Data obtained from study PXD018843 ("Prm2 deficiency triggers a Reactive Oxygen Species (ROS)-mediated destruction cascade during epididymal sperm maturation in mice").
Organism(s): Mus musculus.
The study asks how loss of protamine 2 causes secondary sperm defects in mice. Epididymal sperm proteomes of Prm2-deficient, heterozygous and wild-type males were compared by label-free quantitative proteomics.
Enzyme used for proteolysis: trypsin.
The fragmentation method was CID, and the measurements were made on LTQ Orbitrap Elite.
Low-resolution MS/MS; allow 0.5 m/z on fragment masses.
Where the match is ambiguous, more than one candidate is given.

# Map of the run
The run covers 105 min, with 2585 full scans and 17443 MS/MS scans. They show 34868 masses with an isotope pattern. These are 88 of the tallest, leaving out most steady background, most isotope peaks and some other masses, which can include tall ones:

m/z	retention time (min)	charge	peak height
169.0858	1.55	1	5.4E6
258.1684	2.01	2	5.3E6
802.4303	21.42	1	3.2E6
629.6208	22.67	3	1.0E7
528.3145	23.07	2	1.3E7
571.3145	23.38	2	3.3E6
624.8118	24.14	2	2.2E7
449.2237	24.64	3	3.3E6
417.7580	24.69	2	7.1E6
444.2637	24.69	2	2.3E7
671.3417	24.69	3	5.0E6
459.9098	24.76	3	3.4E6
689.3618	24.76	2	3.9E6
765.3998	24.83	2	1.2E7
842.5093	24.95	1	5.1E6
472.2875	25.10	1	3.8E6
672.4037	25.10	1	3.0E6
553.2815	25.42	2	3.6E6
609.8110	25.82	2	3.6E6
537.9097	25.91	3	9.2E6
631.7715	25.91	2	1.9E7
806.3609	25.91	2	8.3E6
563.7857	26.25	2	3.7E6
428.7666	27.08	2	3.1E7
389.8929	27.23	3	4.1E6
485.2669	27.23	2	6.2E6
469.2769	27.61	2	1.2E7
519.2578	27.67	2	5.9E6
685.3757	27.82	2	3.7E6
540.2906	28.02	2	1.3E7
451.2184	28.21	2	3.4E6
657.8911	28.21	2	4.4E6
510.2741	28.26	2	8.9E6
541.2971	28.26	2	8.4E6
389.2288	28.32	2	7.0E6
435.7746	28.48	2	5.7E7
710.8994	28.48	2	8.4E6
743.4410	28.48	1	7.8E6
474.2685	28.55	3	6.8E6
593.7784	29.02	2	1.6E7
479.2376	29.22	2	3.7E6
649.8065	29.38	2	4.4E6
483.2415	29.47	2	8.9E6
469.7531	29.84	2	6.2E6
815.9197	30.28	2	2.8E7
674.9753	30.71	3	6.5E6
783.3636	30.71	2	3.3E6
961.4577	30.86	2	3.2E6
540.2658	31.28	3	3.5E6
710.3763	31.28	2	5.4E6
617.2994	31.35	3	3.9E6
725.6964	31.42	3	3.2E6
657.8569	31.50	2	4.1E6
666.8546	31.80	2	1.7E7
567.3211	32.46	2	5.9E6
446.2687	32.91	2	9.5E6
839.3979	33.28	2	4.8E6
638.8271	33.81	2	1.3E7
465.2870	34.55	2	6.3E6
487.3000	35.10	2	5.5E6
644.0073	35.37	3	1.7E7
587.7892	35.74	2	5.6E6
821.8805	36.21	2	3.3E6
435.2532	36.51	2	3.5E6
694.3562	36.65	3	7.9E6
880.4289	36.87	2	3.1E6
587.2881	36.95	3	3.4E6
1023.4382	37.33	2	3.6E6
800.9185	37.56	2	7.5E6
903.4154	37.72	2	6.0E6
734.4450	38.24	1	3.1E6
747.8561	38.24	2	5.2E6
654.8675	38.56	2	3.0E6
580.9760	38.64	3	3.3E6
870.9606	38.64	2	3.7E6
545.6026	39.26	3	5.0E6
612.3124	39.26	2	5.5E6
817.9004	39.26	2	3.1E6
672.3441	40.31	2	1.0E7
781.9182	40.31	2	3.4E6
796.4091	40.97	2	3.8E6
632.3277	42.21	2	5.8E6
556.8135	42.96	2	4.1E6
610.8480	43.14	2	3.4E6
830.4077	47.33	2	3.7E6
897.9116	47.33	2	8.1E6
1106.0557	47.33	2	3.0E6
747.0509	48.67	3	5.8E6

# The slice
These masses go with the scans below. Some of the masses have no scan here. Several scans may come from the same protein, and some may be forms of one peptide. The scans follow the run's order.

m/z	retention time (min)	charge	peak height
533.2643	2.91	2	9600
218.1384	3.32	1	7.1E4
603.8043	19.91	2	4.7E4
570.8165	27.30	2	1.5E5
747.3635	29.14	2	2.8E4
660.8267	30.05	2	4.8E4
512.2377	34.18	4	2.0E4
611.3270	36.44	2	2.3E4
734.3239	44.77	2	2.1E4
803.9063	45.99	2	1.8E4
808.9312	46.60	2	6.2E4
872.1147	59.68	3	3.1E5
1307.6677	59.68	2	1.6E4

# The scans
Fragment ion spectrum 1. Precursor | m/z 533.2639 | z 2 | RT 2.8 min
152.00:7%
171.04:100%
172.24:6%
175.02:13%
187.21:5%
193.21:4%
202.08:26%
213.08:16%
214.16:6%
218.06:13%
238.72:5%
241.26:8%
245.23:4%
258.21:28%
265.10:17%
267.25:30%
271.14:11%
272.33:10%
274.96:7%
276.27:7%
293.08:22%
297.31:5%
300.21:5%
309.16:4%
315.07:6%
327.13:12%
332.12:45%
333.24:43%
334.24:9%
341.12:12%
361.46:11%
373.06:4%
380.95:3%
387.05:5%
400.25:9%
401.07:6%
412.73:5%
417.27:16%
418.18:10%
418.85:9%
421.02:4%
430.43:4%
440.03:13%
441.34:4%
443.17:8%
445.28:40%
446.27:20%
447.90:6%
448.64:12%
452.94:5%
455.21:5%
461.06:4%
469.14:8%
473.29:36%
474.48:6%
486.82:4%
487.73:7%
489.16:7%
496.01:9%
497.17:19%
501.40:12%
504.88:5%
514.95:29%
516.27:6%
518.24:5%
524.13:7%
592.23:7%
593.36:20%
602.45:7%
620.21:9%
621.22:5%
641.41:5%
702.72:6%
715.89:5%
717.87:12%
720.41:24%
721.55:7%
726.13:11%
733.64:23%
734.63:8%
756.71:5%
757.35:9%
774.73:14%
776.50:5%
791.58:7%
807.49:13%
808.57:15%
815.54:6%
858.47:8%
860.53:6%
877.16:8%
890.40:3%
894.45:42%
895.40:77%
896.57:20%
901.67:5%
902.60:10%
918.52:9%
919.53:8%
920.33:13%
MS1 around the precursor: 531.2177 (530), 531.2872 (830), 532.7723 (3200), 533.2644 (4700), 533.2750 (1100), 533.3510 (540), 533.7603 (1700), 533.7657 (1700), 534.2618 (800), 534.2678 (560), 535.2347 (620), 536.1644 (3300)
Peak labels: 171.04 = b(2); 258.21 = b(3); 276.27 = y(2); 327.13 = b(4)-H2O; 333.24 = y(3); 361.46 = y(6)(2+); 446.27 = y(4); 455.21 = b(5)-H2O; 473.29 = b(5); 474.48 = b(5) iso1; 593.36 = y(5); 620.21 = b(6); 621.22 = b(6) iso1; 808.57 = y(7); 895.40 = y(8); 896.57 = y(8) iso1
Leading candidate: AVSSQM[Oxidation]IGQ[Deamidated]K (0.85) / AVSSQM[Oxidation]IGQK picked at isotope +1 (0.05)
The 1 Da shift has two readings: isotope or deamidation.

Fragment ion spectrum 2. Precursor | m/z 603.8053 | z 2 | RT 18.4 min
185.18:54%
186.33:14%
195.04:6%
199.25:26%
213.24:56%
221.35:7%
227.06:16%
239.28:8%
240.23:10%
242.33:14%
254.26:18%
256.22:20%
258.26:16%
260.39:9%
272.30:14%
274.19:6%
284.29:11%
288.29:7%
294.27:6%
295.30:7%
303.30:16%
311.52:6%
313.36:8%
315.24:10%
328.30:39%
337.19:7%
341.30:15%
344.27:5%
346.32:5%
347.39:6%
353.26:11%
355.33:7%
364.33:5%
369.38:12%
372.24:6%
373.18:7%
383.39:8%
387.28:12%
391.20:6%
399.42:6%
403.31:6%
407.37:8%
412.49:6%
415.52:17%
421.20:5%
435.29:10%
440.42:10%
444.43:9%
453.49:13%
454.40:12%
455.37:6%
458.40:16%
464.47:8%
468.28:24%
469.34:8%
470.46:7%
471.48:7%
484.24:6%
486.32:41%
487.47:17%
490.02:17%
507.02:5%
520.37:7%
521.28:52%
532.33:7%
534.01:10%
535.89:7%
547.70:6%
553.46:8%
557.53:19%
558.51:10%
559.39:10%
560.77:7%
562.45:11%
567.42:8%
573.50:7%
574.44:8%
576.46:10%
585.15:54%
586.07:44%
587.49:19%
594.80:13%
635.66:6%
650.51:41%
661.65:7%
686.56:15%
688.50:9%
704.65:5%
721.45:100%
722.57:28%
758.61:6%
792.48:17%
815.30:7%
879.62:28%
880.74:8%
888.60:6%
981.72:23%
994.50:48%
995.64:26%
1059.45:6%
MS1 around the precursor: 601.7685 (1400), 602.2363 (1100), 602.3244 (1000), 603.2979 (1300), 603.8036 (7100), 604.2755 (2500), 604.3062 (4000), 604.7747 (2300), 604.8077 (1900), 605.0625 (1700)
Peak labels: 185.18 = a(2); 213.24 = b(2); 242.33 = y(2)-H2O; 260.39 = y(2); 328.30 = b(3); 387.28 = a(4); 407.37 = y(3); 440.42 = y(8)(2+); 468.28 = b(5)-H2O; 469.34 = b(5)-H2O iso1; 486.32 = b(5); 487.47 = b(5) iso1; 521.28 = y(4); 594.80 = prec-H2O(2+); 650.51 = y(5); 686.56 = b(7); 721.45 = y(6); 722.57 = y(6) iso1; 792.48 = y(7); 879.62 = y(8); 880.74 = y(8) iso1; 994.50 = y(9); 995.64 = y(9) iso1
Leading candidate: IVDSAAENM[Oxidation]IK (0.99)

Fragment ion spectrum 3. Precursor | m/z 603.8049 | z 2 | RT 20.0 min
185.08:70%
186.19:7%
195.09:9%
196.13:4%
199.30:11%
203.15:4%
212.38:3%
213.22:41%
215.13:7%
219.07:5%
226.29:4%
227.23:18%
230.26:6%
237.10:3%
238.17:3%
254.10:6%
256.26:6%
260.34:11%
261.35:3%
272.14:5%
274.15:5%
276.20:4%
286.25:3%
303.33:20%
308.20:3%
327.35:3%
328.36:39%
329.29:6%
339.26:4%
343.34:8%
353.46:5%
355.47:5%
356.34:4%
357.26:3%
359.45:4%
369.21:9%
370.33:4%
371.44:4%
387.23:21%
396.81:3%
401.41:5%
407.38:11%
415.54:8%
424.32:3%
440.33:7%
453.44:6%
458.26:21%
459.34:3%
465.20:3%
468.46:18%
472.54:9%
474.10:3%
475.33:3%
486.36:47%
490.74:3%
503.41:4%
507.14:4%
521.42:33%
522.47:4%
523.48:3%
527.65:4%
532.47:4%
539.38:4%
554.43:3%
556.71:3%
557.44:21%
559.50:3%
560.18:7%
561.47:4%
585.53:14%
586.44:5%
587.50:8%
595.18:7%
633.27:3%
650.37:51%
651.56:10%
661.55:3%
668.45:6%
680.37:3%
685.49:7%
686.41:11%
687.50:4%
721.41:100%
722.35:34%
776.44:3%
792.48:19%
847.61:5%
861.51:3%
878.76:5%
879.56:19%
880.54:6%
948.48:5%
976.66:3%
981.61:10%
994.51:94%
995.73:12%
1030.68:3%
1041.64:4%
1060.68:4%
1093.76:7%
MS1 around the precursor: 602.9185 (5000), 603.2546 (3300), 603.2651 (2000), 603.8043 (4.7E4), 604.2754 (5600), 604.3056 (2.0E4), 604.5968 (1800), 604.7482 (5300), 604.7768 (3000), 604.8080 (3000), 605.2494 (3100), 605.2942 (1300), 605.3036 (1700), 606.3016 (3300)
The same precursor as scan 2, but 2 min later. Recurring here: scan 2's y(2), y(3), y(4), y(5), y(6), y(7), y(8) and y(9).
Peak labels: 213.22 = b(2); 260.34 = y(2); 328.36 = b(3); 387.23 = a(4); 407.38 = y(3); 486.36 = b(5); 503.41 = y(4)-H2O; 521.42 = y(4); 522.47 = y(4) iso1; 539.38 = b(6)-H2O; 557.44 = b(6); 650.37 = y(5); 651.56 = y(5) iso1; 668.45 = b(7)-H2O; 686.41 = b(7); 687.50 = b(7) iso1; 721.41 = y(6); 722.35 = y(6) iso1; 792.48 = y(7); 861.51 = y(8)-H2O; 879.56 = y(8); 880.54 = y(8) iso1; 994.51 = y(9); 1060.68 = b(10)
Leading candidate: IVDSAAENM[Oxidation]IK (0.99)

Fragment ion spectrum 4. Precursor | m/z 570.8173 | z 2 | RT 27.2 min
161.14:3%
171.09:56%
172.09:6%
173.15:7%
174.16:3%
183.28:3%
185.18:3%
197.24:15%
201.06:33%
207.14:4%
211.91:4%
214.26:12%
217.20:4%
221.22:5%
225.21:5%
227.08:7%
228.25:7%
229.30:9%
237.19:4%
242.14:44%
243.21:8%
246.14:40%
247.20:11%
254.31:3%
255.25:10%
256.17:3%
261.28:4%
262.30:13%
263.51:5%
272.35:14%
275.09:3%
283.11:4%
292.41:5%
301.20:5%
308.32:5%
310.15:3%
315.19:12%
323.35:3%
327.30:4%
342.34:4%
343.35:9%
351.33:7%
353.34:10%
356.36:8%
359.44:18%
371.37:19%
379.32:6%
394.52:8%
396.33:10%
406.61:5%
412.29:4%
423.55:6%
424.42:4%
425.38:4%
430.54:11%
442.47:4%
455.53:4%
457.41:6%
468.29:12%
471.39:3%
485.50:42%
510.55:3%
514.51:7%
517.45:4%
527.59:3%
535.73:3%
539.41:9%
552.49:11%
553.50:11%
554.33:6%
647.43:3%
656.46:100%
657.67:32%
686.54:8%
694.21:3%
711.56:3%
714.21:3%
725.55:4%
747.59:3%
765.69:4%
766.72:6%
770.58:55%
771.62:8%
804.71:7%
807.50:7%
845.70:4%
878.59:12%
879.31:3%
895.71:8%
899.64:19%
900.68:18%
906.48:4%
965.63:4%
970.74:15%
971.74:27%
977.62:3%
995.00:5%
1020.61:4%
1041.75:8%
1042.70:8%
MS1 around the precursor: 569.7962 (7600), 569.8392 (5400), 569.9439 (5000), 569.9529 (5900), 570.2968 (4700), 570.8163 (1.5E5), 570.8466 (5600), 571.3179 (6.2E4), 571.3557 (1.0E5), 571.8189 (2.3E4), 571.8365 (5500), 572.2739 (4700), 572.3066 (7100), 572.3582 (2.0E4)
Peak labels: 171.09 = b(2); 214.26 = a(3); 229.30 = y(2)-NH3; 242.14 = b(3); 246.14 = y(2); 342.34 = y(3)-NH3; 343.35 = a(4); 353.34 = b(4)-H2O; 359.44 = y(3); 371.37 = b(4); 430.54 = y(4); 468.29 = b(5)-NH3; 485.50 = b(5); 656.46 = y(6); 711.56 = b(7); 770.58 = y(7); 771.62 = y(7) iso1; 878.59 = b(9)-NH3; 895.71 = b(9); 899.64 = y(8); 970.74 = y(9); 977.62 = b(10)-NH3; 1041.75 = y(10)
Leading candidate: VAAENPEAIVK (0.99)

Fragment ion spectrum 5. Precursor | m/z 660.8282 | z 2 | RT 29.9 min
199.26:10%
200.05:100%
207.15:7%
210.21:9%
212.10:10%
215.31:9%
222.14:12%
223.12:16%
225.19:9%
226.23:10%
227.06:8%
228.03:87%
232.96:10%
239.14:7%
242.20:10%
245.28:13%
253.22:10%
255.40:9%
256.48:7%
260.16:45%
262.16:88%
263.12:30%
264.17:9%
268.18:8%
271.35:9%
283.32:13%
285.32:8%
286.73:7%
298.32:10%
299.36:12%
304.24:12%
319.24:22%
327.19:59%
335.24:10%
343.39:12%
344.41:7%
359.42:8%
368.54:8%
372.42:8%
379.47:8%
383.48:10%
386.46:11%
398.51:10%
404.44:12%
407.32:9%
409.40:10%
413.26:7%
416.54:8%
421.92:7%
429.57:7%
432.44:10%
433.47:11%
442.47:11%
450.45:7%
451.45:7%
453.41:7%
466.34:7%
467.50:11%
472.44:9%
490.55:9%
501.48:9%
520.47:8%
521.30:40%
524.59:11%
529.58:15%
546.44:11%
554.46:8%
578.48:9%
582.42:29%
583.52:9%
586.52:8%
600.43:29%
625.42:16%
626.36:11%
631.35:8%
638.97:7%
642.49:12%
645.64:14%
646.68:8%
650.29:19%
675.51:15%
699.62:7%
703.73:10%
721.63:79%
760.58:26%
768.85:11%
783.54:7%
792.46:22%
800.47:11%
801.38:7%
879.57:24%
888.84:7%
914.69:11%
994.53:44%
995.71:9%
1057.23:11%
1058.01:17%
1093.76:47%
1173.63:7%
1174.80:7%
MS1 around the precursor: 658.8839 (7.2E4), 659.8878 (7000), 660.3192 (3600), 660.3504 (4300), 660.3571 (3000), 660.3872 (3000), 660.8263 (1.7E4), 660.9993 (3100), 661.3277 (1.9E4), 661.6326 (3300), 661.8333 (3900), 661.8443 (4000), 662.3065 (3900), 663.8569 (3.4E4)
Against scan 2, the neutral mass is about 114.05 Da heavier. Shared peaks include scan 2's y(2), y(3), y(4), y(5), y(6), y(7), y(8) and y(9). Shifted by that mass: that scan's b(2) to 327.19 (b(3) here), b(3) to 442.47 (b(4) here), b(5) to 600.43 (b(6) here), b(7) to 800.47 (b(8) here).
Peak labels: 200.05 = a(2); 210.21 = b(2)-H2O; 228.03 = b(2); 242.20 = y(2)-H2O; 260.16 = y(2); 299.36 = a(3); 327.19 = b(3); 407.32 = y(3); 442.47 = b(4); 521.30 = y(4); 582.42 = b(6)-H2O; 583.52 = b(6)-H2O iso1; 600.43 = b(6); 650.29 = y(5); 721.63 = y(6); 783.54 = b(8)-NH3; 792.46 = y(7); 800.47 = b(8); 801.38 = b(8) iso1; 879.57 = y(8); 994.53 = y(9); 995.71 = y(9) iso1; 1093.76 = y(10)
Leading candidate: NIVDSAAENM[Oxidation]IK (0.99)

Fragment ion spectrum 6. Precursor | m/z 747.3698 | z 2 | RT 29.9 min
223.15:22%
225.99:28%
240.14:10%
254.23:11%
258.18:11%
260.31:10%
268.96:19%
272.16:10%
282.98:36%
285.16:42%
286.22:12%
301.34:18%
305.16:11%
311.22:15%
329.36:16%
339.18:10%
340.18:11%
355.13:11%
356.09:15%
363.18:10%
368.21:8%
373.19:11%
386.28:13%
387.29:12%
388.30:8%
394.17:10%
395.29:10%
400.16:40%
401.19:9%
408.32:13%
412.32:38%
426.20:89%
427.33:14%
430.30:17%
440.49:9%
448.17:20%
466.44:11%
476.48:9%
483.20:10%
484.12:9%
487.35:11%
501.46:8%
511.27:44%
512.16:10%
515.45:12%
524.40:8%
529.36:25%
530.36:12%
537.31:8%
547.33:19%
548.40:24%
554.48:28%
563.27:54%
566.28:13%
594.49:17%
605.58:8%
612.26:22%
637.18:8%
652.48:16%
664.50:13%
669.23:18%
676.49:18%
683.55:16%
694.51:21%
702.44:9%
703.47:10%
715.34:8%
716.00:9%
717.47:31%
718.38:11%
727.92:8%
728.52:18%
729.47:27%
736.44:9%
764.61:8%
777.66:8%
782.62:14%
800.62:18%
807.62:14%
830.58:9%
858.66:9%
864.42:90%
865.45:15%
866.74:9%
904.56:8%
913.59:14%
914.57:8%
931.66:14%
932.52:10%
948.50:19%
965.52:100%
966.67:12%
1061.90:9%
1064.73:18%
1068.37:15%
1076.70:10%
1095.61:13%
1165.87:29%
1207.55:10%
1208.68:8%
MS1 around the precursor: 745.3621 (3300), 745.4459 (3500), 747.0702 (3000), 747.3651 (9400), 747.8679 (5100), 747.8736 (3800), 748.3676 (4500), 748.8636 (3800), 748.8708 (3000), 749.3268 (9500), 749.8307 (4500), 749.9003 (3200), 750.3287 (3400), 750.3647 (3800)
Peak labels: 305.16 = y(3); 311.22 = b(4)-H2O; 329.36 = b(4); 412.32 = b(5)-H2O; 430.30 = b(5); 501.46 = a(6); 511.27 = b(6)-H2O; 512.16 = b(6)-H2O iso1; 529.36 = b(6); 547.33 = y(5); 694.51 = y(6); 864.42 = y(8); 865.45 = y(8) iso1; 948.50 = y(9)-NH3; 965.52 = y(9); 966.67 = y(9) iso1; 1064.73 = y(10)
Leading candidate: GDGVTVTGLM[Oxidation]NQASK (0.99)

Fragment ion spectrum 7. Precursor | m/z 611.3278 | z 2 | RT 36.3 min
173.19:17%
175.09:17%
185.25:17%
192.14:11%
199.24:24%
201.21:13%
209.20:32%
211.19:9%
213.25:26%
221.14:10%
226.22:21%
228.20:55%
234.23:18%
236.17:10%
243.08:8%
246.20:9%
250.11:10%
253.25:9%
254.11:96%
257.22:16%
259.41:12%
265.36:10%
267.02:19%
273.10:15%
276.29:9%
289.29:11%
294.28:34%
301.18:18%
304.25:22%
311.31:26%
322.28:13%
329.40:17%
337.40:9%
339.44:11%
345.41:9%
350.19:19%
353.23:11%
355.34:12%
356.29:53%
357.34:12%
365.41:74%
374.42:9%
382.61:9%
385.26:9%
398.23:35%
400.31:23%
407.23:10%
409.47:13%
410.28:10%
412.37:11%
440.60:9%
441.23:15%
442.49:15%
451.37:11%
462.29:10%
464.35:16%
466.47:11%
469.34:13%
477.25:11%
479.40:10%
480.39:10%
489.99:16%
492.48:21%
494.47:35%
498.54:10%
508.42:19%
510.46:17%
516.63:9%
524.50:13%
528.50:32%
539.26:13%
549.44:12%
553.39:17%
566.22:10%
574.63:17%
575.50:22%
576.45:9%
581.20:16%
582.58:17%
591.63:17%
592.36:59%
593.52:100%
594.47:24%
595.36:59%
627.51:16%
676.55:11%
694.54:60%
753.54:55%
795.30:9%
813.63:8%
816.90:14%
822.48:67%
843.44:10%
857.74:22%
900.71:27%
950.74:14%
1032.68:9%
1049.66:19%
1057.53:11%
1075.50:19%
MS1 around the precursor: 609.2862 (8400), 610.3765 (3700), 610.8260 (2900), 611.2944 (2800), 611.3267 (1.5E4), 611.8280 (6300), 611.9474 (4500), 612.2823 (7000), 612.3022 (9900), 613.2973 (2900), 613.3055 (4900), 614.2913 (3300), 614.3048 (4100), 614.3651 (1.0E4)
Peak labels: 173.19 = b(2); 276.29 = y(2)-H2O; 294.28 = y(2); 365.41 = y(3); 400.31 = b(4); 494.47 = y(4); 510.46 = b(5)-H2O; 528.50 = b(5); 595.36 = y(5); 627.51 = b(6); 694.54 = y(6); 822.48 = y(7); 950.74 = y(8); 1049.66 = y(9)
Leading candidate: ATVQQVTEAFK (0.99)

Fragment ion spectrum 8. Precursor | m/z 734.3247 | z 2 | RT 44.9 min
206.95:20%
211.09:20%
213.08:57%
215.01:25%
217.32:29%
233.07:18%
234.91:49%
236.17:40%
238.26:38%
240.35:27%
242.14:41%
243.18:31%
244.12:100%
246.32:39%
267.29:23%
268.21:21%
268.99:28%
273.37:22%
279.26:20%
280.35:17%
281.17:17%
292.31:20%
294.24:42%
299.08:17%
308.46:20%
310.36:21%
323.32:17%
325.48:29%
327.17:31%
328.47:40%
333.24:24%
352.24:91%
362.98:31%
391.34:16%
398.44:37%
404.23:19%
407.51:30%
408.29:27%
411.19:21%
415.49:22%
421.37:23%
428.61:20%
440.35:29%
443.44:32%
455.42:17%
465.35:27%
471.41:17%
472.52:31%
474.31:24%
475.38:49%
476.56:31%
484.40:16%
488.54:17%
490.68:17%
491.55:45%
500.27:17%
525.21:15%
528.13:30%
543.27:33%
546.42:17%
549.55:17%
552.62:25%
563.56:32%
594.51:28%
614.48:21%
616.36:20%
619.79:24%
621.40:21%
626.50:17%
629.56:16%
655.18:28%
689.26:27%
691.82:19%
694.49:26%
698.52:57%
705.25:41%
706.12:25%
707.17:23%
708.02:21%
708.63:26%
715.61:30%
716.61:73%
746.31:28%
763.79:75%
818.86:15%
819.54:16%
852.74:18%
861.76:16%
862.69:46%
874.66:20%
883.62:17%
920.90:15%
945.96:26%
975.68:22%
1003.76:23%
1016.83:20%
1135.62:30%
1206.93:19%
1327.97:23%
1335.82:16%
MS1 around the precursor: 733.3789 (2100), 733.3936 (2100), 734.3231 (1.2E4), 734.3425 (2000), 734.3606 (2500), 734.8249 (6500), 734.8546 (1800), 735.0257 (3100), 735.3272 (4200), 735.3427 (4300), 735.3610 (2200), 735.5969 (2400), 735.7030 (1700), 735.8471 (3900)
Peak labels: 333.24 = y(3); 352.24 = b(3); 404.23 = y(4); 421.37 = a(4); 491.55 = y(5); 705.25 = y(7); 706.12 = y(7) iso1; 862.69 = b(8); 1135.62 = b(11); 1206.93 = b(12); 1335.82 = b(13)
Leading candidate: M[Oxidation]GFPSNIVDSAAEN (0.99)

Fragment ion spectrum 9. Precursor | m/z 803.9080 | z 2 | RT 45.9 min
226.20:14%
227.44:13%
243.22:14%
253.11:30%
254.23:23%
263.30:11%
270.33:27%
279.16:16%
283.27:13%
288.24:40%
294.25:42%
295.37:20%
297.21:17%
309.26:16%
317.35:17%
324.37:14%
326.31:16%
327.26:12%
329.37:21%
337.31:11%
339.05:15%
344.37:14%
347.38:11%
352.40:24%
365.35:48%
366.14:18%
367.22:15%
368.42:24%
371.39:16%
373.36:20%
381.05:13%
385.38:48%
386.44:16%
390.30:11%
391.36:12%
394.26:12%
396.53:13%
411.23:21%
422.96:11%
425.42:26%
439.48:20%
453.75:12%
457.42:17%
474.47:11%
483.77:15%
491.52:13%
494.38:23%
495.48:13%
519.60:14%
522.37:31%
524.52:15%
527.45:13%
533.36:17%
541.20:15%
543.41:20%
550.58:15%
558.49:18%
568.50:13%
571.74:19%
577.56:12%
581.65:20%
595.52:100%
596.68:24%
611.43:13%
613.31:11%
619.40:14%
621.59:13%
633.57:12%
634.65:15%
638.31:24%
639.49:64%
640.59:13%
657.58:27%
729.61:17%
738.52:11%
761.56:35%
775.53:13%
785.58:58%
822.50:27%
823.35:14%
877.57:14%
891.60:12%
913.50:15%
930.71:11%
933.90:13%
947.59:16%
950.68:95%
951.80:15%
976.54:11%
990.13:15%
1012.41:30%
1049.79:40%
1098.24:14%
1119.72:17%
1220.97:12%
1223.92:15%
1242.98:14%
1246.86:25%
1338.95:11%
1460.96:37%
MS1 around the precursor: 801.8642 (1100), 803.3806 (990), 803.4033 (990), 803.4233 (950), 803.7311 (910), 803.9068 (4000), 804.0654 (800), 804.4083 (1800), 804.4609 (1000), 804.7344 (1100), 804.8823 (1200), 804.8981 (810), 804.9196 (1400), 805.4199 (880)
Compared with scan 7, the neutral mass is about 385.16 Da heavier. Recurring here: scan 7's y(2), y(3), y(4), y(5), y(7), y(8) and y(9). Moved by the same mass: that scan's b(2) to 558.49 (b(7) here), b(4) to 785.58 (b(9) here), b(5) to 913.50 (b(10) here).
Peak labels: 294.25 = y(2); 329.37 = b(4); 347.38 = y(3)-H2O; 365.35 = y(3); 368.42 = b(5)-H2O; 439.48 = b(6)-H2O; 457.42 = b(6); 494.38 = y(4); 558.49 = b(7); 595.52 = y(5); 596.68 = y(5) iso1; 639.49 = b(8)-H2O; 640.59 = b(8)-H2O iso1; 657.58 = b(8); 785.58 = b(9); 822.50 = y(7); 823.35 = y(7) iso1; 913.50 = b(10); 950.68 = y(8); 951.80 = y(8) iso1; 1049.79 = y(9); 1460.96 = b(15)
Leading candidate: DVGGGATVQQVTEAFK (0.99)

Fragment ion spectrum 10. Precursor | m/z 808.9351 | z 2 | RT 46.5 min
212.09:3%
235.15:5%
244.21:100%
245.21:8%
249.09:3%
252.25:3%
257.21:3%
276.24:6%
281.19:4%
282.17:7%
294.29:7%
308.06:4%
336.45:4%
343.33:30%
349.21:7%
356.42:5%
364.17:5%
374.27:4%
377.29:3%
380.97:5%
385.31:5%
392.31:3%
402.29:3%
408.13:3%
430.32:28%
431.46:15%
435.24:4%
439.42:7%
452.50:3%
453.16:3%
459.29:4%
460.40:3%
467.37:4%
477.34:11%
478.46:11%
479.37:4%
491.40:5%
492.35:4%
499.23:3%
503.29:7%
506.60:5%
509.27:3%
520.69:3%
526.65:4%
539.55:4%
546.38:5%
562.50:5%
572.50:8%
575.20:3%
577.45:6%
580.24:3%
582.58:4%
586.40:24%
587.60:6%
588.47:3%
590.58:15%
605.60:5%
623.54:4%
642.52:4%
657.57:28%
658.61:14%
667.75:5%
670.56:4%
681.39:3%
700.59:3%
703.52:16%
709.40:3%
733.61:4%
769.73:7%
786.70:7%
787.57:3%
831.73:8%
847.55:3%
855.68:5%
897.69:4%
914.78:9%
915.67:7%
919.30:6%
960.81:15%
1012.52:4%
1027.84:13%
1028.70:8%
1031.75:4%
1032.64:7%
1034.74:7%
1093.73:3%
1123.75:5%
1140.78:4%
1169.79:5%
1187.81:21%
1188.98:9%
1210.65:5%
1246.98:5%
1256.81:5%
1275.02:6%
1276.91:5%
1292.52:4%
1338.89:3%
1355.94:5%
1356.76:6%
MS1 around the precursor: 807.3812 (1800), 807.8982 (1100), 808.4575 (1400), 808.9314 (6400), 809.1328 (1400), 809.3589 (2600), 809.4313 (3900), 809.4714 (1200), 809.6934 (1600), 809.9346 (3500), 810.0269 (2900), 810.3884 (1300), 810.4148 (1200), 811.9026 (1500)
Peak labels: 244.21 = y(2); 343.33 = y(3); 430.32 = y(4); 459.29 = b(4)-H2O; 477.34 = b(4); 562.50 = a(5); 572.50 = b(5)-H2O; 586.40 = y(6); 590.58 = b(5); 657.57 = y(7); 658.61 = y(7) iso1; 703.52 = b(6); 786.70 = y(8); 787.57 = y(8) iso1; 831.73 = b(7); 897.69 = y(9)-NH3; 914.78 = y(9); 960.81 = b(8); 1027.84 = y(10); 1028.70 = y(10) iso1; 1031.75 = b(9); 1140.78 = y(11); 1169.79 = b(11)-H2O; 1187.81 = b(11); 1188.98 = b(11) iso1; 1256.81 = b(12)-H2O; 1355.94 = b(13)-H2O; 1356.76 = b(13)-NH3
Leading candidate: LSM[Oxidation]ELLQEAGVSVPK (0.99)

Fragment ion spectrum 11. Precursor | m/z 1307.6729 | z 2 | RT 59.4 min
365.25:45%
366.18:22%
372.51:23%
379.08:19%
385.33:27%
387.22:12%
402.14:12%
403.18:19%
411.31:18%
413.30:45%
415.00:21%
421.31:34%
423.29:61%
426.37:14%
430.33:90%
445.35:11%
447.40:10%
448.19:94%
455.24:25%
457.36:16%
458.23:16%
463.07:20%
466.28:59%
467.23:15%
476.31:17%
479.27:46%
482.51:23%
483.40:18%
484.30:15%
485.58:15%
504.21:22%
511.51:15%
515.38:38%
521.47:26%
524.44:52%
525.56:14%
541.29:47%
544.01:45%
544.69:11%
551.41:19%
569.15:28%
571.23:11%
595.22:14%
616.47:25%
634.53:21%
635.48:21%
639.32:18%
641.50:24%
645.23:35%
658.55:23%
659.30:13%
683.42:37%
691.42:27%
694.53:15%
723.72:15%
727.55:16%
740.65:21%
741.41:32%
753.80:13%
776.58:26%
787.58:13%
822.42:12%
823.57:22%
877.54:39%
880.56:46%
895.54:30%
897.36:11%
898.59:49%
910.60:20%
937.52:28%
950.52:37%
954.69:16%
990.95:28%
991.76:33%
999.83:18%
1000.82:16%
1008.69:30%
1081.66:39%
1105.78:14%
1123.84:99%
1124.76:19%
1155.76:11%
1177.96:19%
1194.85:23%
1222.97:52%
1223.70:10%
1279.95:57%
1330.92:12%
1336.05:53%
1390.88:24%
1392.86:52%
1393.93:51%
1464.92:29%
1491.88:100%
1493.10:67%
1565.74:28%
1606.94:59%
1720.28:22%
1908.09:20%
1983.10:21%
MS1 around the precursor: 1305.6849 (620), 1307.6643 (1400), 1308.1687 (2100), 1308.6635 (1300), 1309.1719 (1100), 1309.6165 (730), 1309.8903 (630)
Compared with scan 9, the neutral mass is about 1007.53 Da heavier. Recurring here: scan 9's y(5), y(7) and y(8). Moved by the same mass: that scan's b(6) to 1464.92 (b(16) here), b(7) to 1565.74 (b(17) here).
Peak labels: 365.25 = b(4) or y(3); 466.28 = b(5); 467.23 = b(5) iso1; 476.31 = y(4)-H2O; 595.22 = y(5); 616.47 = b(7)-H2O; 634.53 = b(7); 694.53 = y(6); 822.42 = y(7); 877.54 = b(9)-H2O; 895.54 = b(9); 950.52 = y(8); 1008.69 = b(10); 1105.78 = b(11)-H2O; 1123.84 = b(11); 1124.76 = b(11) iso1; 1194.85 = a(12); 1222.97 = b(12); 1279.95 = b(13); 1336.05 = y(13); 1392.86 = y(14); 1393.93 = y(14) iso1; 1464.92 = b(16); 1491.88 = y(15); 1565.74 = b(17); 1606.94 = y(16); 1720.28 = y(17)
Leading candidate: LHGGTPANFLDVGGGATVQQVTEAFK (0.99)

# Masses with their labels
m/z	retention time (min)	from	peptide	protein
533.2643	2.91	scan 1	AVSSQM[Oxidation]IGQ[Deamidated]K	Sucla2
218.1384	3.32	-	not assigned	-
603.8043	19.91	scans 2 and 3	IVDSAAENM[Oxidation]IK	Sucla2
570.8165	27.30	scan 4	VAAENPEAIVK	Sucla2
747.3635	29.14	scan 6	GDGVTVTGLM[Oxidation]NQASK	Fam185a
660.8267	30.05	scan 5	NIVDSAAENM[Oxidation]IK	Sucla2
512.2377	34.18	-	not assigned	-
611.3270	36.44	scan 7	ATVQQVTEAFK	Sucla2
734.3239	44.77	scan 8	M[Oxidation]GFPSNIVDSAAEN	Sucla2
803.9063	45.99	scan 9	DVGGGATVQQVTEAFK	Sucla2
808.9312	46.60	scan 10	LSM[Oxidation]ELLQEAGVSVPK	Sucla2
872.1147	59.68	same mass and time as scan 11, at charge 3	LHGGTPANFLDVGGGATVQQVTEAFK	Sucla2
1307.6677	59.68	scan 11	LHGGTPANFLDVGGGATVQQVTEAFK	Sucla2

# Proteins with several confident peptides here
- Scans 1, 2, 3, 4, 5, 7, 8, 9, 10 and 11: 9 peptides of Succinate--CoA ligase [ADP-forming] subunit beta, mitochondrial (Sucla2, Q9Z2I9). These scans cover residues 59-73, 130-139, 195-205, 226-242 and 337-362 of its 463 residues.